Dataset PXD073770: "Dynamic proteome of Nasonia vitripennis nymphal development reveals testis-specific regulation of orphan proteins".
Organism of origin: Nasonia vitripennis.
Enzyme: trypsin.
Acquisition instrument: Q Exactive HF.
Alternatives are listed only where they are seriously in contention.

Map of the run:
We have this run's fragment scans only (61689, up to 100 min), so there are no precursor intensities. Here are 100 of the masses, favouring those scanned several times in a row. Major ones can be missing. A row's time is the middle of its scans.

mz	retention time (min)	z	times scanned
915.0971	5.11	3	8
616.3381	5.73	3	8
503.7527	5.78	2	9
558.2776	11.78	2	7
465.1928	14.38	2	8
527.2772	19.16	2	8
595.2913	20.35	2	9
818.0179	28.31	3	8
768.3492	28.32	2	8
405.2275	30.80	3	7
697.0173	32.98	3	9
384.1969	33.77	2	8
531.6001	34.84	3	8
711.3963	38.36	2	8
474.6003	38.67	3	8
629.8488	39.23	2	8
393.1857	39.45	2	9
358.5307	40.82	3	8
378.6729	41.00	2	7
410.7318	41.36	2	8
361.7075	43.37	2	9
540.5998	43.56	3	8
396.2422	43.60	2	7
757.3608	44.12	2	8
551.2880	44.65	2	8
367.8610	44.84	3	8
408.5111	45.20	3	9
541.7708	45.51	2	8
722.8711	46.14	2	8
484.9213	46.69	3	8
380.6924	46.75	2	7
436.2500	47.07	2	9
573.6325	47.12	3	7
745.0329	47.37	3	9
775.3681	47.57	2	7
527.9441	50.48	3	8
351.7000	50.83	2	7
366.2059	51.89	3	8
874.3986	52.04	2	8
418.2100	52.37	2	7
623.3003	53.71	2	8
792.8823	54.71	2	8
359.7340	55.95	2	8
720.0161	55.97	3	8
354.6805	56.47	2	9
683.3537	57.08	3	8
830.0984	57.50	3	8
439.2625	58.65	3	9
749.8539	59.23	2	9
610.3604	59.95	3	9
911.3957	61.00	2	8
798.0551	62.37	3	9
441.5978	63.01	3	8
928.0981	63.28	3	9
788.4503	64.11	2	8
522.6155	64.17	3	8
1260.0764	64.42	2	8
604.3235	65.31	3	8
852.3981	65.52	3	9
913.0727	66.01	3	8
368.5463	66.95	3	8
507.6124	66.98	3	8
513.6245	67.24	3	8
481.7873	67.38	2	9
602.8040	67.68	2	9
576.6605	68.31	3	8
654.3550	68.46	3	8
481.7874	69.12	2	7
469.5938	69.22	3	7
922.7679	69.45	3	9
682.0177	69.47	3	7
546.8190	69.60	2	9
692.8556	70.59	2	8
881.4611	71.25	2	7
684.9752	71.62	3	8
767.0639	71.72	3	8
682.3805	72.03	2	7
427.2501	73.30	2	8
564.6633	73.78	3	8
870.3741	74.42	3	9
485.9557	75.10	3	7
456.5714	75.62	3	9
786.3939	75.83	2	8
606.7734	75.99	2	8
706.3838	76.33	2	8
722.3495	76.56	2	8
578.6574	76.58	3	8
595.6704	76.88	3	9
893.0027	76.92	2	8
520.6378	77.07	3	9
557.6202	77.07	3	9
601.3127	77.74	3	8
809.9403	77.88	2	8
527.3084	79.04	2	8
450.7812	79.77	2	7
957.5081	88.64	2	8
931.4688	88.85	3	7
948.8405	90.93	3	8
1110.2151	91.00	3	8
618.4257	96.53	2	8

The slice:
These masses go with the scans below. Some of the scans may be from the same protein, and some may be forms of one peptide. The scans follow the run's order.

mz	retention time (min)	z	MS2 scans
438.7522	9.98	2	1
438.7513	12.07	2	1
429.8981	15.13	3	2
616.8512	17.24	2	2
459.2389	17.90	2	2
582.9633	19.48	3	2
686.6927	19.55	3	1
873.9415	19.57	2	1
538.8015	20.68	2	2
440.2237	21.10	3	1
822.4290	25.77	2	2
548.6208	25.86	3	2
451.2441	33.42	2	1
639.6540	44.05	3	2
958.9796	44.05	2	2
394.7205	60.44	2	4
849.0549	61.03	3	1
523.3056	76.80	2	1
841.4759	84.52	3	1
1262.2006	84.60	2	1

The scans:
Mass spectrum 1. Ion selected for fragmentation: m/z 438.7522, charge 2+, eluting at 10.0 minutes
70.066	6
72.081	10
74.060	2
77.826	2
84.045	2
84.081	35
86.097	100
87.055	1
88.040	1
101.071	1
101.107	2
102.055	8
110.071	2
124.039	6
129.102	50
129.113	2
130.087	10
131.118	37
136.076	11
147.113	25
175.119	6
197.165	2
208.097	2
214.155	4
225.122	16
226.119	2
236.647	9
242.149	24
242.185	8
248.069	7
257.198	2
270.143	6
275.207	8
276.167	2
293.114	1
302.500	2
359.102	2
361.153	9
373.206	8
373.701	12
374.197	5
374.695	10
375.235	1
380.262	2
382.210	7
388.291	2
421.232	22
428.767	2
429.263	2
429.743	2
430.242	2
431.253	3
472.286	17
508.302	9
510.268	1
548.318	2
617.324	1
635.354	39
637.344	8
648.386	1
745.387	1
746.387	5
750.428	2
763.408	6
Proposed sequence: LQSC[Carbamidomethyl]LKK
Certainty: 0.99
Ion assignments: 147.113 [y1+], 275.207 [y2+], 388.291 [y3+], 548.318 [y4+], 635.354 [y5+], 763.408 [y6+], 382.210 [y6++], 242.149 [b2+], 129.102 [y1-H2O+], 130.087 [y1-NH3+], 257.198 [y2-H2O+], 746.387 [y6-NH3+], 373.206 [y6-H2O++], 225.122 [b2-NH3+], 214.155 [a2+], 429.743 [prec-H2O++], 430.242 [prec-NH3++], 242.185 [internal-LK], 248.069 [internal-SC[Carbamidomethyl]], 361.153 [internal-SC[Carbamidomethyl]L], 84.045 [imm Q-NH3], 84.081 [imm K-NH3], 86.097 [imm L/I], 101.071 [imm Q], 101.107 [imm K]

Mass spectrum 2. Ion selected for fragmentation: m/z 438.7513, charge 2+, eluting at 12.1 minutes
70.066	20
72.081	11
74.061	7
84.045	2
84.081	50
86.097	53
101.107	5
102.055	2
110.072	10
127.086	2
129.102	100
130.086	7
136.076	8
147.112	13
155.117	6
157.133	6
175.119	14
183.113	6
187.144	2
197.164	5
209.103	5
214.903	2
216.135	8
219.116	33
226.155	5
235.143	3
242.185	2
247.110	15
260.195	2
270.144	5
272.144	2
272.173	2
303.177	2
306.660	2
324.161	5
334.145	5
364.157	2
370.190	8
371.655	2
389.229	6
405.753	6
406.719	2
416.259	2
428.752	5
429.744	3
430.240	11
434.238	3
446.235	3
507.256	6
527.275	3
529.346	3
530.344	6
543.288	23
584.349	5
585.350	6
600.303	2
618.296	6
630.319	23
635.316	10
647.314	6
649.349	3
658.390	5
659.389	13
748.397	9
Proposed sequence: KLQSC[Carbamidomethyl]LK
Certainty: 0.99
Ion assignments: 147.112 [y1+], 260.195 [y2+], 507.256 [y4+], 635.316 [y5+], 748.397 [y6+], 242.185 [b2+], 129.102 [y1-H2O+], 130.086 [y1-NH3+], 101.107 [a1+], 429.744 [prec-H2O++], 430.240 [prec-NH3++], 84.045 [imm Q-NH3], 84.081 [imm K-NH3], 86.097 [imm L/I]

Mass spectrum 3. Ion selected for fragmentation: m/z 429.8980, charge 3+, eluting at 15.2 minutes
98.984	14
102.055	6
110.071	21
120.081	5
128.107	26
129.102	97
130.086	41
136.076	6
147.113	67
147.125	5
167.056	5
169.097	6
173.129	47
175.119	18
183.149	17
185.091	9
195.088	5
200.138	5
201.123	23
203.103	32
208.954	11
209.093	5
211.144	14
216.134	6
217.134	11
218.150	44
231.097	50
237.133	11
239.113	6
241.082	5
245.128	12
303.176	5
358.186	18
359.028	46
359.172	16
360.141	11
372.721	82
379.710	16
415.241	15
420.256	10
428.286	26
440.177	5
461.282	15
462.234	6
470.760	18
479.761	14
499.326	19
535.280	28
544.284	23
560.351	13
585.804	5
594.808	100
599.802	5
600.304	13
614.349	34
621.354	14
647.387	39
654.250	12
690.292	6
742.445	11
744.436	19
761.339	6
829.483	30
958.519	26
Proposed sequence: VTEESKDAPLAK
Certainty: 0.99
Ion assignments: 147.113 [y1+], 218.150 [y2+], 428.286 [y4+], 499.326 [y5+], 614.349 [y6+], 742.445 [y7+], 829.483 [y8+], 415.241 [y8++], 958.519 [y9+], 479.761 [y9++], 544.284 [y10++], 594.808 [y11++], 201.123 [b2+], 129.102 [y1-H2O+], 130.086 [y1-NH3+], 200.138 [y2-H2O+], 470.760 [y9-H2O++], 535.280 [y10-H2O++], 585.804 [y11-H2O++], 173.129 [a2+], 169.097 [internal-AP], 183.149 [internal-PL-CO], 203.103 [internal-TE-CO], 211.144 [internal-PL], 216.134 [internal-SK], 231.097 [internal-TE], 360.141 [internal-TEE], 102.055 [imm E]

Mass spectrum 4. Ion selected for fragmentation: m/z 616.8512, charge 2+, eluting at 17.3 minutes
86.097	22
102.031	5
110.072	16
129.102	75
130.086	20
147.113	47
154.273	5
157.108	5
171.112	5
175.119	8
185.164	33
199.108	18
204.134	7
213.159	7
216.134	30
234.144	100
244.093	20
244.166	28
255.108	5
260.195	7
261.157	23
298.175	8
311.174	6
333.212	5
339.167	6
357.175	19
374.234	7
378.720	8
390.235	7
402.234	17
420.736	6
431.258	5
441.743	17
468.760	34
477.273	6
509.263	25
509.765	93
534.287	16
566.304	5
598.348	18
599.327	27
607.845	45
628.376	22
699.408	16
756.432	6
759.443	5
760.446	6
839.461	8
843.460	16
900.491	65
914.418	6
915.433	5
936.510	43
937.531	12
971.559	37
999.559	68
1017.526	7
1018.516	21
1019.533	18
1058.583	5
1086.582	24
Proposed sequence: RLASTVAGSGVSK
Certainty: 0.99
Ion assignments: 147.113 [y1+], 234.144 [y2+], 333.212 [y3+], 390.235 [y4+], 477.273 [y5+], 534.287 [y6+], 628.376 [b6+], 699.408 [b7+], 756.432 [b8+], 378.720 [b8++], 843.460 [b9+], 900.491 [b10+], 999.559 [b11+], 1086.582 [b12+], 129.102 [y1-H2O+], 130.086 [y1-NH3+], 216.134 [y2-H2O+], 1058.583 [y12-H2O+], 441.743 [b10-H2O++], 971.559 [a11+], 607.845 [prec-H2O++], 171.112 [internal-VA], 86.097 [imm L/I]

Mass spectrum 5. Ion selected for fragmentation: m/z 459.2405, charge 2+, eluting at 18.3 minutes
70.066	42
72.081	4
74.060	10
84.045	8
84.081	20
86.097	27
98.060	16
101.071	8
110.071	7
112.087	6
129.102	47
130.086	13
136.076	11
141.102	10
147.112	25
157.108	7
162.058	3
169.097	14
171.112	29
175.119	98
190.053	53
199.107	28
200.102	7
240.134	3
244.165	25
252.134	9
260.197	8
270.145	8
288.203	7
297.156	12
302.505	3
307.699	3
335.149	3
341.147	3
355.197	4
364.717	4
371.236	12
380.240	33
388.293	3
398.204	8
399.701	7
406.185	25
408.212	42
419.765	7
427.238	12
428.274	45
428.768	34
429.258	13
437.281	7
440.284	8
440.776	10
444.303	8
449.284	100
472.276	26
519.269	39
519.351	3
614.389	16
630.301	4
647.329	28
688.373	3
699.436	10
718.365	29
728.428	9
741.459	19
Proposed sequence: TPAQIAC[Carbamidomethyl]R as its M+1 isotope
Certainty: 0.90
Alternative assignments: [Acetyl]-M[Oxidation]NPEKLK [0.05]
The fragments do not clearly separate these candidates.
Ion assignments (first sequence): 175.119 [y1+], 335.149 [y2+], 406.185 [y3+], 519.269 [y4+], 647.329 [y5+], 718.365 [y6+], 408.212 [y7++], 199.107 [b2+], 270.145 [b3+], 398.204 [b4+], 157.108 [y1-H2O+], 630.301 [y5-NH3+], 399.701 [y7-NH3++], 252.134 [b3-H2O+], 74.060 [a1+], 171.112 [a2+], 297.156 [internal-PAQ], 70.066 [imm P], 84.045 [imm Q-NH3], 86.097 [imm L/I], 101.071 [imm Q], 112.087 [imm R-NH3]

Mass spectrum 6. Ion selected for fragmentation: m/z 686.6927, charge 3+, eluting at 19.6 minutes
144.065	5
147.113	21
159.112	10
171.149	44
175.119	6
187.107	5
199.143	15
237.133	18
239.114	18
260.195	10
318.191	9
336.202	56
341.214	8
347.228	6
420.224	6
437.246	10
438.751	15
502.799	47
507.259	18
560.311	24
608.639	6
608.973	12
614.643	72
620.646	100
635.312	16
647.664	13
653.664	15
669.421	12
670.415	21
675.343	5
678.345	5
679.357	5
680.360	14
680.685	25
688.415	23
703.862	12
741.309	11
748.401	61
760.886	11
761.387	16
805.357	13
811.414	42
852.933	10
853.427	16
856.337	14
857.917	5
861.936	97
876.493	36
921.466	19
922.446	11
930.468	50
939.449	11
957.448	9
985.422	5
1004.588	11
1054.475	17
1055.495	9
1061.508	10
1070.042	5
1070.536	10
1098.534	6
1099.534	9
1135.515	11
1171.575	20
Against scan 2, the neutral mass is about 1181.57 Da heavier. The peaks in common include that scan's y1+, y2+, y4+, y5+ and y6+.
Proposed sequence: VVHTTNATDDKKLQSC[Carbamidomethyl]LK
Certainty: 0.99
Ion assignments: 147.113 [y1+], 260.195 [y2+], 420.224 [y3+], 507.259 [y4+], 635.312 [y5+], 748.401 [y6+], 876.493 [y7+], 438.751 [y7++], 1004.588 [y8+], 502.799 [y8++], 560.311 [y9++], 703.862 [y12++], 760.886 [y13++], 811.414 [y14++], 861.936 [y15++], 930.468 [y16++], 620.646 [y16+++], 653.664 [y17+++], 199.143 [b2+], 336.202 [b3+], 437.246 [b4+], 939.449 [b9+], 1054.475 [b10+], 852.933 [y15-H2O++], 853.427 [y15-NH3++], 921.466 [y16-H2O++], 318.191 [b3-H2O+], 171.149 [a2+], 680.685 [prec-H2O+++], 237.133 [internal-VH], 239.114 [internal-HT], 761.387 [y13++ 13C]

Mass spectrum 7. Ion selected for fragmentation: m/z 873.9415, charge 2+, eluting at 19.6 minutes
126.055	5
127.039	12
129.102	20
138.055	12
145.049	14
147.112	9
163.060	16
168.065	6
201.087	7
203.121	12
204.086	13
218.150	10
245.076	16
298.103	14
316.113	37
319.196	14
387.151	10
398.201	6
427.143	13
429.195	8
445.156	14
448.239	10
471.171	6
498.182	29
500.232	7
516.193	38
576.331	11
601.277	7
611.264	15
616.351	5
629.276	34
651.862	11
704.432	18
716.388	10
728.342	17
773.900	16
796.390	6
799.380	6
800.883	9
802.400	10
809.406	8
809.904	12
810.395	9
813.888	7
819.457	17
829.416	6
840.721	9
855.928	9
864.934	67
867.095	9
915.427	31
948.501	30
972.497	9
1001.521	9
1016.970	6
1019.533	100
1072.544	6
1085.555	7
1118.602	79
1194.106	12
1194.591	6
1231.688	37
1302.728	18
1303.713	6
Proposed sequence: EADEALVAEDKKETAK
Certainty: 0.99
Ion assignments: 147.112 [y1+], 218.150 [y2+], 319.196 [y3+], 448.239 [y4+], 576.331 [y5+], 704.432 [y6+], 819.457 [y7+], 948.501 [y8+], 1019.533 [y9+], 1118.602 [y10+], 1231.688 [y11+], 616.351 [y11++], 1302.728 [y12+], 651.862 [y12++], 716.388 [y13++], 773.900 [y14++], 201.087 [b2+], 316.113 [b3+], 445.156 [b4+], 516.193 [b5+], 629.276 [b6+], 728.342 [b7+], 799.380 [b8+], 800.883 [b15++], 129.102 [y1-H2O+], 1001.521 [y9-H2O+], 298.103 [b3-H2O+], 427.143 [b4-H2O+], 498.182 [b5-H2O+], 611.264 [b6-H2O+], 864.934 [prec-H2O++], 245.076 [internal-DE], 387.151 [internal-ADEA], 429.195 [internal-DEAL]

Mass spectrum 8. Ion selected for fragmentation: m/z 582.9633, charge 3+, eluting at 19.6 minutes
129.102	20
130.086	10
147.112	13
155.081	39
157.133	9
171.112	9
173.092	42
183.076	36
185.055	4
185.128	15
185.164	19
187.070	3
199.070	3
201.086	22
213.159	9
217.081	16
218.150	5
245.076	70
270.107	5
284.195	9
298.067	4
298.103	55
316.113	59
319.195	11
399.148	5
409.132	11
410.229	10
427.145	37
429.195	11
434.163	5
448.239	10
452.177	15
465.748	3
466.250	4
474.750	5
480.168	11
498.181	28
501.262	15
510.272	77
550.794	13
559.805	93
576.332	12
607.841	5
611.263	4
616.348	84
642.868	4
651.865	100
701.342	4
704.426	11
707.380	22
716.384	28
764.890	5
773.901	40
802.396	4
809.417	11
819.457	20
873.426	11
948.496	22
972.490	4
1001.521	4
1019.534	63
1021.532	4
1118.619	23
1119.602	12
Same neutral mass as scan 7, at another charge and at about the same time. The peaks in common include that scan's y7+, y8+, y9+, y10+, y11++, y12++, y13++ and y14++.
Proposed sequence: EADEALVAEDKKETAK
Certainty: 0.99
Ion assignments: 147.112 [y1+], 218.150 [y2+], 319.195 [y3+], 448.239 [y4+], 576.332 [y5+], 704.426 [y6+], 819.457 [y7+], 410.229 [y7++], 948.496 [y8+], 474.750 [y8++], 1019.534 [y9+], 510.272 [y9++], 1118.619 [y10+], 559.805 [y10++], 616.348 [y11++], 651.865 [y12++], 716.384 [y13++], 773.901 [y14++], 809.417 [y15++], 201.086 [b2+], 316.113 [b3+], 129.102 [y1-H2O+], 130.086 [y1-NH3+], 465.748 [y8-H2O++], 1001.521 [y9-H2O+], 501.262 [y9-H2O++], 550.794 [y10-H2O++], 607.841 [y11-NH3++], 642.868 [y12-H2O++], 707.380 [y13-H2O++], 764.890 [y14-H2O++], 183.076 [b2-H2O+], 298.103 [b3-H2O+], 427.145 [b4-H2O+], 498.181 [b5-H2O+], 611.263 [b6-H2O+], 173.092 [a2+], 157.133 [internal-AL-CO], 171.112 [internal-VA], 185.128 [internal-AL], 185.164 [internal-LV-CO], 187.070 [internal-AD], 213.159 [internal-LV], 217.081 [internal-DE-CO], 245.076 [internal-DE], 284.195 [internal-ALV], 429.195 [internal-DEAL]

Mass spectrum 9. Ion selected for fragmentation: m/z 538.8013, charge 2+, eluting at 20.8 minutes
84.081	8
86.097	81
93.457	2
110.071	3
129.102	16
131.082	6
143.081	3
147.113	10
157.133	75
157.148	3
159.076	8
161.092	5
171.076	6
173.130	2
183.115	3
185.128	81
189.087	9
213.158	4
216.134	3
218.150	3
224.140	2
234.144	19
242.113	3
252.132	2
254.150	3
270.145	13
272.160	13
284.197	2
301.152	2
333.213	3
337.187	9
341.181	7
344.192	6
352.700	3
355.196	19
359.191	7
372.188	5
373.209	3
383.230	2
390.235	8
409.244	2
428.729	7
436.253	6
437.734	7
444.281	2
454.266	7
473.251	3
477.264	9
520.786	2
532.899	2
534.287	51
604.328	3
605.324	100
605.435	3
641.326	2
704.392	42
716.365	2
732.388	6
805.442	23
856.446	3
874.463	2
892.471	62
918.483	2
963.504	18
Relative to scan 4, the neutral mass is about 156.10 Da lighter. Shared peaks include scan 4's y1+, y2+, y3+, y4+, y5+ and y6+.
Proposed sequence: LASTVAGSGVSK
Certainty: 0.99
Ion assignments: 147.113 [y1+], 234.144 [y2+], 333.213 [y3+], 390.235 [y4+], 477.264 [y5+], 534.287 [y6+], 605.324 [y7+], 704.392 [y8+], 352.700 [y8++], 805.442 [y9+], 892.471 [y10+], 963.504 [y11+], 185.128 [b2+], 272.160 [b3+], 373.209 [b4+], 129.102 [y1-H2O+], 216.134 [y2-H2O+], 874.463 [y10-H2O+], 437.734 [y10-H2O++], 473.251 [y11-H2O++], 254.150 [b3-H2O+], 355.196 [b4-H2O+], 454.266 [b5-H2O+], 157.133 [a2+], 131.082 [internal-AS-CO], 159.076 [internal-AS], 161.092 [internal-ST-CO], 171.076 [internal-ST-H2O], 189.087 [internal-ST], 301.152 [internal-GSGV], 359.191 [internal-ASTV], 84.081 [imm K-NH3], 86.097 [imm L/I]

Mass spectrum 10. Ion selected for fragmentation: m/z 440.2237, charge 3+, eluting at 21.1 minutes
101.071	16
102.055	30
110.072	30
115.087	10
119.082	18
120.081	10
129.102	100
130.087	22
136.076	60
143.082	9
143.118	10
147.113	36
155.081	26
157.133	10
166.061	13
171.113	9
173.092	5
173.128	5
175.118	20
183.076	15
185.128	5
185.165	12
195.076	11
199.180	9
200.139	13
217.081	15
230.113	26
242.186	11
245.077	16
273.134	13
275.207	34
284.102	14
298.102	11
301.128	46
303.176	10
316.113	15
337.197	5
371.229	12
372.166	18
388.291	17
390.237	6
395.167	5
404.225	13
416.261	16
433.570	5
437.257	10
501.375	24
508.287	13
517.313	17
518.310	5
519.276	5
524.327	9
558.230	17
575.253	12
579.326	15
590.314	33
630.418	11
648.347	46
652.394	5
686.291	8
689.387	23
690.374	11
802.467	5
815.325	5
Proposed sequence: EADEALVAEDKK as its M+1 isotope
Certainty: 0.99
Ion assignments: 147.113 [y1+], 275.207 [y2+], 390.237 [y3+], 519.276 [y4+], 590.314 [y5+], 689.387 [y6+], 802.467 [y7+], 437.257 [y8++], 316.113 [b3+], 129.102 [y1-H2O+], 130.087 [y1-NH3+], 183.076 [b2-H2O+], 298.102 [b3-H2O+], 102.055 [a1+], 173.092 [a2+]

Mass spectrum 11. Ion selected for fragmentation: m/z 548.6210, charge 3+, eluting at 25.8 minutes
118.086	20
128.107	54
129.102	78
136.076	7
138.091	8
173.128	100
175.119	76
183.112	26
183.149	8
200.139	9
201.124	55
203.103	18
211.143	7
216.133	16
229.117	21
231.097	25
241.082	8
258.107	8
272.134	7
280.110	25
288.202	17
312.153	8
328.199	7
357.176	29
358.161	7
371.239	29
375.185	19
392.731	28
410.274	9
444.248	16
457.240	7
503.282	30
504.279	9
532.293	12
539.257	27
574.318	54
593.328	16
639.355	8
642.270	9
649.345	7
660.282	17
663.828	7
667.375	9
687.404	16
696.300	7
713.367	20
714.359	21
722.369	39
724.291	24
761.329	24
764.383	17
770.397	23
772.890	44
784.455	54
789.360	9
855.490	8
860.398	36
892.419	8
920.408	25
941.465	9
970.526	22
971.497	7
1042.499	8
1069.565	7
Against scan 3, this peptide measures about 356.17 Da heavier. Recurring here: scan 3's b2+. Moved by the same mass: scan 3's y1+ to 503.282 (y4+ here), y2+ to 574.318 (y5+ here), y4+ to 784.455 (y7+ here), y5+ to 855.490 (y8+ here), y6+ to 970.526 (y9+ here).
Proposed sequence: VTEESKDAPLAKQEV
Certainty: 0.99
Ion assignments: 118.086 [y1+], 375.185 [y3+], 503.282 [y4+], 574.318 [y5+], 687.404 [y6+], 784.455 [y7+], 392.731 [y7++], 855.490 [y8+], 970.526 [y9+], 593.328 [y11++], 722.369 [y13++], 772.890 [y14++], 201.124 [b2+], 789.360 [b7+], 860.398 [b8+], 229.117 [y2-H2O+], 357.176 [y3-H2O+], 358.161 [y3-NH3+], 713.367 [y13-H2O++], 764.383 [y14-NH3++], 183.112 [b2-H2O+], 312.153 [b3-H2O+], 173.128 [a2+], 183.149 [internal-PL-CO], 200.139 [internal-AK], 203.103 [internal-TE-CO], 211.143 [internal-PL], 216.133 [internal-SK], 231.097 [internal-TE], 258.107 [internal-QE], 328.199 [internal-AKQ], 410.274 [internal-PLAK], 457.240 [internal-AKQE], 667.375 [internal-PLAKQE]

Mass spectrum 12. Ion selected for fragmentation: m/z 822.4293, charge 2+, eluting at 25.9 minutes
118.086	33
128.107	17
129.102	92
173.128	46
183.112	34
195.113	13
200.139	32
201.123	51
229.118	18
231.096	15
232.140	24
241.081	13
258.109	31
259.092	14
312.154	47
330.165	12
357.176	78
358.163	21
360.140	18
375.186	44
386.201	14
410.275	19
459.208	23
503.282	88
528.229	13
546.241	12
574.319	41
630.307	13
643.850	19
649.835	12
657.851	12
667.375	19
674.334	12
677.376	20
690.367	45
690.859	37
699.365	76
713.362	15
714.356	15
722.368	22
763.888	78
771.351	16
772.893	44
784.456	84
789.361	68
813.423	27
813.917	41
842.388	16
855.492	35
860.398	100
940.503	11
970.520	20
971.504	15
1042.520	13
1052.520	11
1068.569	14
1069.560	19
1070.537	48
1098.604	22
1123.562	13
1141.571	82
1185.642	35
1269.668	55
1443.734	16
Same neutral mass as scan 11, in a different charge state and at about the same time. Shared peaks include scan 11's y3+, y4+, y5+, y7+, y8+, y9+, y13++ and y14++.
Proposed sequence: VTEESKDAPLAKQEV
Certainty: 0.99
Ion assignments: 118.086 [y1+], 375.186 [y3+], 503.282 [y4+], 574.319 [y5+], 784.456 [y7+], 855.492 [y8+], 970.520 [y9+], 1098.604 [y10+], 1185.642 [y11+], 657.851 [y12++], 1443.734 [y13+], 722.368 [y13++], 772.893 [y14++], 201.123 [b2+], 330.165 [b3+], 459.208 [b4+], 546.241 [b5+], 674.334 [b6+], 789.361 [b7+], 860.398 [b8+], 1070.537 [b10+], 1141.571 [b11+], 1269.668 [b12+], 699.365 [b13++], 763.888 [b14++], 229.118 [y2-H2O+], 357.176 [y3-H2O+], 358.163 [y3-NH3+], 713.362 [y13-H2O++], 183.112 [b2-H2O+], 312.154 [b3-H2O+], 528.229 [b5-H2O+], 771.351 [b7-H2O+], 842.388 [b8-H2O+], 1052.520 [b10-H2O+], 1123.562 [b11-H2O+], 690.367 [b13-H2O++], 690.859 [b13-NH3++], 173.128 [a2+], 813.423 [prec-H2O++], 813.917 [prec-NH3++], 200.139 [internal-AK], 231.096 [internal-TE], 241.081 [internal-EE-H2O], 258.109 [internal-QE], 259.092 [internal-EE], 360.140 [internal-TEE], 386.201 [internal-KQE], 410.275 [internal-PLAK], 667.375 [internal-PLAKQE]

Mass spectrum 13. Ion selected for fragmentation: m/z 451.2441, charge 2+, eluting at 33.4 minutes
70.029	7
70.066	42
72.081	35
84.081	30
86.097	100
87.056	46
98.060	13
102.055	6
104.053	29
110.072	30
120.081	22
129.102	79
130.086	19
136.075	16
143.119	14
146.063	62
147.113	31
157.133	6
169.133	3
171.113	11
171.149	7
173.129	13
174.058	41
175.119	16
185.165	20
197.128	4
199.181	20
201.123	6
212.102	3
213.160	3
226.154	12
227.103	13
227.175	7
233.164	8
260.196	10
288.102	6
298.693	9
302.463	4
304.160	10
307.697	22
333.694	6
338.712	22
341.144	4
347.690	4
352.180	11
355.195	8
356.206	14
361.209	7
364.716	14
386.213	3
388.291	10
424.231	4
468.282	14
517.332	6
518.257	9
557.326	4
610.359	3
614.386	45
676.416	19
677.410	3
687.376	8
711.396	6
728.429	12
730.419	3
Proposed sequence: [Acetyl]-MNPEKLK
Certainty: 0.99
Ion assignments: 147.113 [y1+], 260.196 [y2+], 388.291 [y3+], 517.332 [y4+], 614.386 [y5+], 307.697 [y5++], 728.429 [y6+], 364.716 [y6++], 174.058 [b1+], 288.102 [b2+], 129.102 [y1-H2O+], 130.086 [y1-NH3+], 298.693 [y5-H2O++], 711.396 [y6-NH3+], 356.206 [y6-NH3++], 146.063 [a1+], 212.102 [internal-NP], 227.103 [internal-PE], 341.144 [internal-NPE], 355.195 [internal-PEK], 468.282 [internal-PEKL], 70.066 [imm P], 84.081 [imm K-NH3], 86.097 [imm L/I], 87.056 [imm N], 102.055 [imm E], 104.053 [imm M]

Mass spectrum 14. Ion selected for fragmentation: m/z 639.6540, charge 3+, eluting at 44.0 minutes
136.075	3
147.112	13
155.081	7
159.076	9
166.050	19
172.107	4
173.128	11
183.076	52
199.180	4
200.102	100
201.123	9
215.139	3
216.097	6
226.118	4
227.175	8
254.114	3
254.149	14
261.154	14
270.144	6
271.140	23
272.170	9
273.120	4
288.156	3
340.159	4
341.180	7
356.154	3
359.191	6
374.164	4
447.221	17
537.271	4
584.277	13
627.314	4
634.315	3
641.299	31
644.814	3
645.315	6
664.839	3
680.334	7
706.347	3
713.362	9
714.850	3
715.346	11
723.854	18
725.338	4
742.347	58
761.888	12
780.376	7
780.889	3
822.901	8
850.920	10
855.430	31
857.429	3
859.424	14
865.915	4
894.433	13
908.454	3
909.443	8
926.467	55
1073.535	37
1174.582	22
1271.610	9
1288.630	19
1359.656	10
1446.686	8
Proposed sequence: AQASLSANTFAITGHGENK
Certainty: 0.99
Ion assignments: 147.112 [y1+], 261.154 [y2+], 447.221 [y4+], 584.277 [y5+], 641.299 [y6+], 742.347 [y7+], 855.430 [y8+], 926.467 [y9+], 1073.535 [y10+], 537.271 [y10++], 1174.582 [y11+], 1288.630 [y12+], 644.814 [y12++], 1359.656 [y13+], 680.334 [y13++], 1446.686 [y14+], 723.854 [y14++], 859.424 [y17++], 200.102 [b2+], 271.140 [b3+], 908.454 [y9-H2O+], 909.443 [y9-NH3+], 1271.610 [y12-NH3+], 714.850 [y14-H2O++], 715.346 [y14-NH3++], 850.920 [y17-NH3++], 183.076 [b2-NH3+], 254.114 [b3-NH3+], 340.159 [b4-H2O+], 172.107 [a2+], 159.076 [internal-AS], 173.128 [internal-SL-CO], 201.123 [internal-SL], 215.139 [internal-IT], 216.097 [internal-NT], 270.144 [internal-SLS-H2O], 273.120 [internal-SAN], 288.156 [internal-SLS], 359.191 [internal-ASLS], 374.164 [internal-SANT]

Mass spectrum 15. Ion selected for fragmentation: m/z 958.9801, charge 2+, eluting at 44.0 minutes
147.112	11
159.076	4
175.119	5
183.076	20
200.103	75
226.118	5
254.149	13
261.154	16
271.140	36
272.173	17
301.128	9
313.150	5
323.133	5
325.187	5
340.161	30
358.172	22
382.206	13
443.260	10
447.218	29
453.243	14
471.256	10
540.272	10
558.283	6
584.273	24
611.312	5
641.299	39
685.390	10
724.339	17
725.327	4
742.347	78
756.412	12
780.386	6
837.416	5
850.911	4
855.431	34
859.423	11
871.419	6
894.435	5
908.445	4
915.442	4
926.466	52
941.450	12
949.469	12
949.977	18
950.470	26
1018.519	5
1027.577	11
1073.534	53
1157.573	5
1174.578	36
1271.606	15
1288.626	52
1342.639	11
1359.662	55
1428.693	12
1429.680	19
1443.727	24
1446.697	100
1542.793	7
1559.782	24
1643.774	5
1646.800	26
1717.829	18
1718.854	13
The same neutral mass as scan 14, in a different charge state and at about the same time. The peaks in common include scan 14's y8+, y9+, y10+, y11+, y12+, y13+, y14+ and y17++.
Proposed sequence: AQASLSANTFAITGHGENK
Certainty: 0.99
Ion assignments: 147.112 [y1+], 261.154 [y2+], 447.218 [y4+], 584.273 [y5+], 641.299 [y6+], 742.347 [y7+], 855.431 [y8+], 926.466 [y9+], 1073.534 [y10+], 1174.578 [y11+], 1288.626 [y12+], 1359.662 [y13+], 1446.697 [y14+], 1559.782 [y15+], 780.386 [y15++], 1646.800 [y16+], 1717.829 [y17+], 859.423 [y17++], 200.103 [b2+], 271.140 [b3+], 358.172 [b4+], 471.256 [b5+], 558.283 [b6+], 724.339 [y7-H2O+], 725.327 [y7-NH3+], 837.416 [y8-H2O+], 908.445 [y9-H2O+], 1271.606 [y12-NH3+], 1342.639 [y13-NH3+], 1428.693 [y14-H2O+], 1429.680 [y14-NH3+], 850.911 [y17-NH3++], 183.076 [b2-NH3+], 340.161 [b4-H2O+], 453.243 [b5-H2O+], 540.272 [b6-H2O+], 611.312 [b7-H2O+], 1157.573 [b12-H2O+], 443.260 [a5+], 949.977 [prec-H2O++], 950.470 [prec-NH3++], 159.076 [internal-AS]

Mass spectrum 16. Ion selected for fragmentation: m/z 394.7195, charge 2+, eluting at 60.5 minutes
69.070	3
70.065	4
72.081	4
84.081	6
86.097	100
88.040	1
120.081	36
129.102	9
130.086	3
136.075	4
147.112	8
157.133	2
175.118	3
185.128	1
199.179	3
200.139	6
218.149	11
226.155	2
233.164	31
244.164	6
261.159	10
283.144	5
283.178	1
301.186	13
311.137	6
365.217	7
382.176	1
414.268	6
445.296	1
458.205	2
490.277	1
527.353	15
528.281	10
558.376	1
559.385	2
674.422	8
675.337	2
Proposed sequence: no peptide assigned

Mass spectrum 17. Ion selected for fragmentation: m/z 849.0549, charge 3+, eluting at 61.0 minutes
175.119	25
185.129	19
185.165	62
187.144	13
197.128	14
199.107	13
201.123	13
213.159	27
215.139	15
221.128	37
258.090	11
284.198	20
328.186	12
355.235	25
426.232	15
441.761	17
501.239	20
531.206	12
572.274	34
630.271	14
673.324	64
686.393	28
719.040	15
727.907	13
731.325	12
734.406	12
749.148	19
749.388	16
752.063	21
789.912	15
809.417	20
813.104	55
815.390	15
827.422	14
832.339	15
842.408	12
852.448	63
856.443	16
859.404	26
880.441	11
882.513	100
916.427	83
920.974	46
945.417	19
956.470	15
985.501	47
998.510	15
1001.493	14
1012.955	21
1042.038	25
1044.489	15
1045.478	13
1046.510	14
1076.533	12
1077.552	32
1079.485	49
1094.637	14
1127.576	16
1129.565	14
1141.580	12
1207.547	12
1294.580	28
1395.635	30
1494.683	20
Proposed sequence: no peptide assigned

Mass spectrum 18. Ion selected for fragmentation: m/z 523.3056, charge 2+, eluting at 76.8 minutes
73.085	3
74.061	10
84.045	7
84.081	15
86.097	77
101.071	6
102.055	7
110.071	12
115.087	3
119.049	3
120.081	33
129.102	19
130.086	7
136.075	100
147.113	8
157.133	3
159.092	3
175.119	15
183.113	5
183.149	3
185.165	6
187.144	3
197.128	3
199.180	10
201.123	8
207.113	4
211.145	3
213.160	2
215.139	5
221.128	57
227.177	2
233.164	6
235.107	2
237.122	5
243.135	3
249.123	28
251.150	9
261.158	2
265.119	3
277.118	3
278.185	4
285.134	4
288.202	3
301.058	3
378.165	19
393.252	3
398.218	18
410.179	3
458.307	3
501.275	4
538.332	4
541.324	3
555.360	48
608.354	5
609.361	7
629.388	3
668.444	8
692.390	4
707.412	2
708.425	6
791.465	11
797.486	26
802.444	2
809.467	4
Proposed sequence: TFEIPGIIR
Certainty: 0.99
Ion assignments: 175.119 [y1+], 288.202 [y2+], 458.307 [y4+], 555.360 [y5+], 278.185 [y5++], 668.444 [y6+], 797.486 [y7+], 249.123 [b2+], 378.165 [b3+], 538.332 [y5-NH3+], 74.061 [a1+], 221.128 [a2+], 183.149 [internal-IP-CO], 199.180 [internal-II-CO], 211.145 [internal-IP], 215.139 [internal-EI-CO], 227.177 [internal-II], 243.135 [internal-EI], 277.118 [internal-FE], 84.045 [imm E-H2O], 86.097 [imm L/I], 102.055 [imm E], 120.081 [imm F]

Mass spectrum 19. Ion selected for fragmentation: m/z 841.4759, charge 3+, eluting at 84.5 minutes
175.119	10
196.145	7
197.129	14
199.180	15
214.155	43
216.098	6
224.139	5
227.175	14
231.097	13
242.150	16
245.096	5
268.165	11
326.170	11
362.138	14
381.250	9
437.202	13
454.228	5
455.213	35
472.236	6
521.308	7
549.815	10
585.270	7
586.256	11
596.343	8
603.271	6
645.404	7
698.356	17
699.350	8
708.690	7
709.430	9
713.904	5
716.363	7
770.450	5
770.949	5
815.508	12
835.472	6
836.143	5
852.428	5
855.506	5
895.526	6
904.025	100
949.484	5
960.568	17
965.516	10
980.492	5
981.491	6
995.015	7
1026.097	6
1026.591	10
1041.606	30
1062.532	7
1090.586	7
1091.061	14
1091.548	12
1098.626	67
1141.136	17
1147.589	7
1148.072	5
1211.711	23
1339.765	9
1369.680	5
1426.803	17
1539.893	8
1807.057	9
Proposed sequence: QITEMLPGILSQLGPEGLTQLKR
Certainty: 0.99
Ion assignments: 175.119 [y1+], 645.404 [y5+], 815.508 [y7+], 1041.606 [y9+], 521.308 [y9++], 1098.626 [y10+], 549.815 [y10++], 1211.711 [y11+], 1339.765 [y12+], 1426.803 [y13+], 713.904 [y13++], 1539.893 [y14+], 770.450 [y14++], 855.506 [y16++], 1807.057 [y17+], 904.025 [y17++], 960.568 [y18++], 1026.097 [y19++], 1141.136 [y21++], 242.150 [b2+], 472.236 [b4+], 603.271 [b5+], 716.363 [b6+], 895.526 [y17-NH3++], 224.139 [b2-H2O+], 326.170 [b3-NH3+], 454.228 [b4-H2O+], 455.213 [b4-NH3+], 585.270 [b5-H2O+], 586.256 [b5-NH3+], 698.356 [b6-H2O+], 699.350 [b6-NH3+], 852.428 [b8-H2O+], 965.516 [b9-H2O+], 214.155 [a2+], 835.472 [prec-H2O+++], 199.180 [internal-IL-CO], 216.098 [internal-SQ], 227.175 [internal-IL], 231.097 [internal-TE], 268.165 [internal-LPG], 362.138 [internal-TEM], 381.250 [internal-LPGI], 596.343 [internal-PGILSQ], 770.949 [y14++ 13C], 1026.591 [y19++ 13C]

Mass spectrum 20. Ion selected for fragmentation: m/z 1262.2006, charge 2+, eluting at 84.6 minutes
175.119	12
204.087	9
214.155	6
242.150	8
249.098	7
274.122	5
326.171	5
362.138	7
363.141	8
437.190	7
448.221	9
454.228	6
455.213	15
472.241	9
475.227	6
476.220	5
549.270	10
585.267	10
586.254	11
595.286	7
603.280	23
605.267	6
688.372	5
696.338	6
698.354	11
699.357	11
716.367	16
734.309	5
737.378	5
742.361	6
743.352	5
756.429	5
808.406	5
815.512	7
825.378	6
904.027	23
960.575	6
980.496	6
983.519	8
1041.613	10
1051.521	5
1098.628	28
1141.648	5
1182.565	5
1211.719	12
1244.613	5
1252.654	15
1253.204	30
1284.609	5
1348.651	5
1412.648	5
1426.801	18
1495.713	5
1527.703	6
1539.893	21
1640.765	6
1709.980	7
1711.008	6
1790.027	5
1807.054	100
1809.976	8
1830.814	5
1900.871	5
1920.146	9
Proposed sequence: QITEMLPGILSQLGPEGLTQLKR as its M+1 isotope
Certainty: 0.99
Ion assignments: 175.119 [y1+], 815.512 [y7+], 1041.613 [y9+], 1098.628 [y10+], 1211.719 [y11+], 1426.801 [y13+], 1539.893 [y14+], 1709.980 [y16+], 1807.054 [y17+], 904.027 [y17++], 1920.146 [y18+], 960.575 [y18++], 242.150 [b2+], 472.241 [b4+], 603.280 [b5+], 716.367 [b6+], 983.519 [b9+], 1790.027 [y17-NH3+], 326.171 [b3-NH3+], 454.228 [b4-H2O+], 455.213 [b4-NH3+], 585.267 [b5-H2O+], 586.254 [b5-NH3+], 698.354 [b6-H2O+], 214.155 [a2+], 688.372 [a6+], 1253.204 [prec-NH3++], 362.138 [internal-TEM], 475.227 [internal-ITEM], 699.357 [b6-H2O+ 13C]

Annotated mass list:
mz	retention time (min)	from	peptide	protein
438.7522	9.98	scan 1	LQSC[Carbamidomethyl]LKK	Transcription factor BTF3 (A0A7M7GC88)
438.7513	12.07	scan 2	KLQSC[Carbamidomethyl]LK	Transcription factor BTF3 (A0A7M7GC88)
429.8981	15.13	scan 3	VTEESKDAPLAK	Transcription factor BTF3 (A0A7M7GC88)
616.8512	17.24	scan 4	RLASTVAGSGVSK	Transcription factor BTF3 (A0A7M7GC88)
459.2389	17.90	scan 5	TPAQIAC[Carbamidomethyl]R as its M+1 isotope	-
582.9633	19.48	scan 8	EADEALVAEDKKETAK	Transcription factor BTF3 (A0A7M7GC88)
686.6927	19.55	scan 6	VVHTTNATDDKKLQSC[Carbamidomethyl]LK	Transcription factor BTF3 (A0A7M7GC88)
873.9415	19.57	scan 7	EADEALVAEDKKETAK	Transcription factor BTF3 (A0A7M7GC88)
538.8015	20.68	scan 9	LASTVAGSGVSK	Transcription factor BTF3 (A0A7M7GC88)
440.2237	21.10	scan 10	EADEALVAEDKK as its M+1 isotope	Transcription factor BTF3 (A0A7M7GC88)
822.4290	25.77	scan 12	VTEESKDAPLAKQEV	Transcription factor BTF3 (A0A7M7GC88)
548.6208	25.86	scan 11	VTEESKDAPLAKQEV	Transcription factor BTF3 (A0A7M7GC88)
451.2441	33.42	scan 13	[Acetyl]-MNPEKLK	Transcription factor BTF3 (A0A7M7GC88)
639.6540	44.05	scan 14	AQASLSANTFAITGHGENK	Transcription factor BTF3 (A0A7M7GC88)
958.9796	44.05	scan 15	AQASLSANTFAITGHGENK	Transcription factor BTF3 (A0A7M7GC88)
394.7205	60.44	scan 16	unknown	-
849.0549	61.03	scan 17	unknown	-
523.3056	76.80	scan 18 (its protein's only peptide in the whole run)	TFEIPGIIR	Actin-related protein 10 (A0A7M6W8J3) (rests on one peptide)
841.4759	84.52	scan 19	QITEMLPGILSQLGPEGLTQLKR	Transcription factor BTF3 (A0A7M7GC88)
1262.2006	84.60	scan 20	QITEMLPGILSQLGPEGLTQLKR as its M+1 isotope	Transcription factor BTF3 (A0A7M7GC88)

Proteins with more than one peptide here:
- Scans 1, 2, 3, 4, 6, 7, 8, 9, 10, 11, 12, 13, 14, 15, 19 and 20: 12 peptides of Transcription factor BTF3 (100114193, A0A7M7GC88). These scans cover residues 1-7, 27-45, 74-127 and 156-186 of its 186 residues.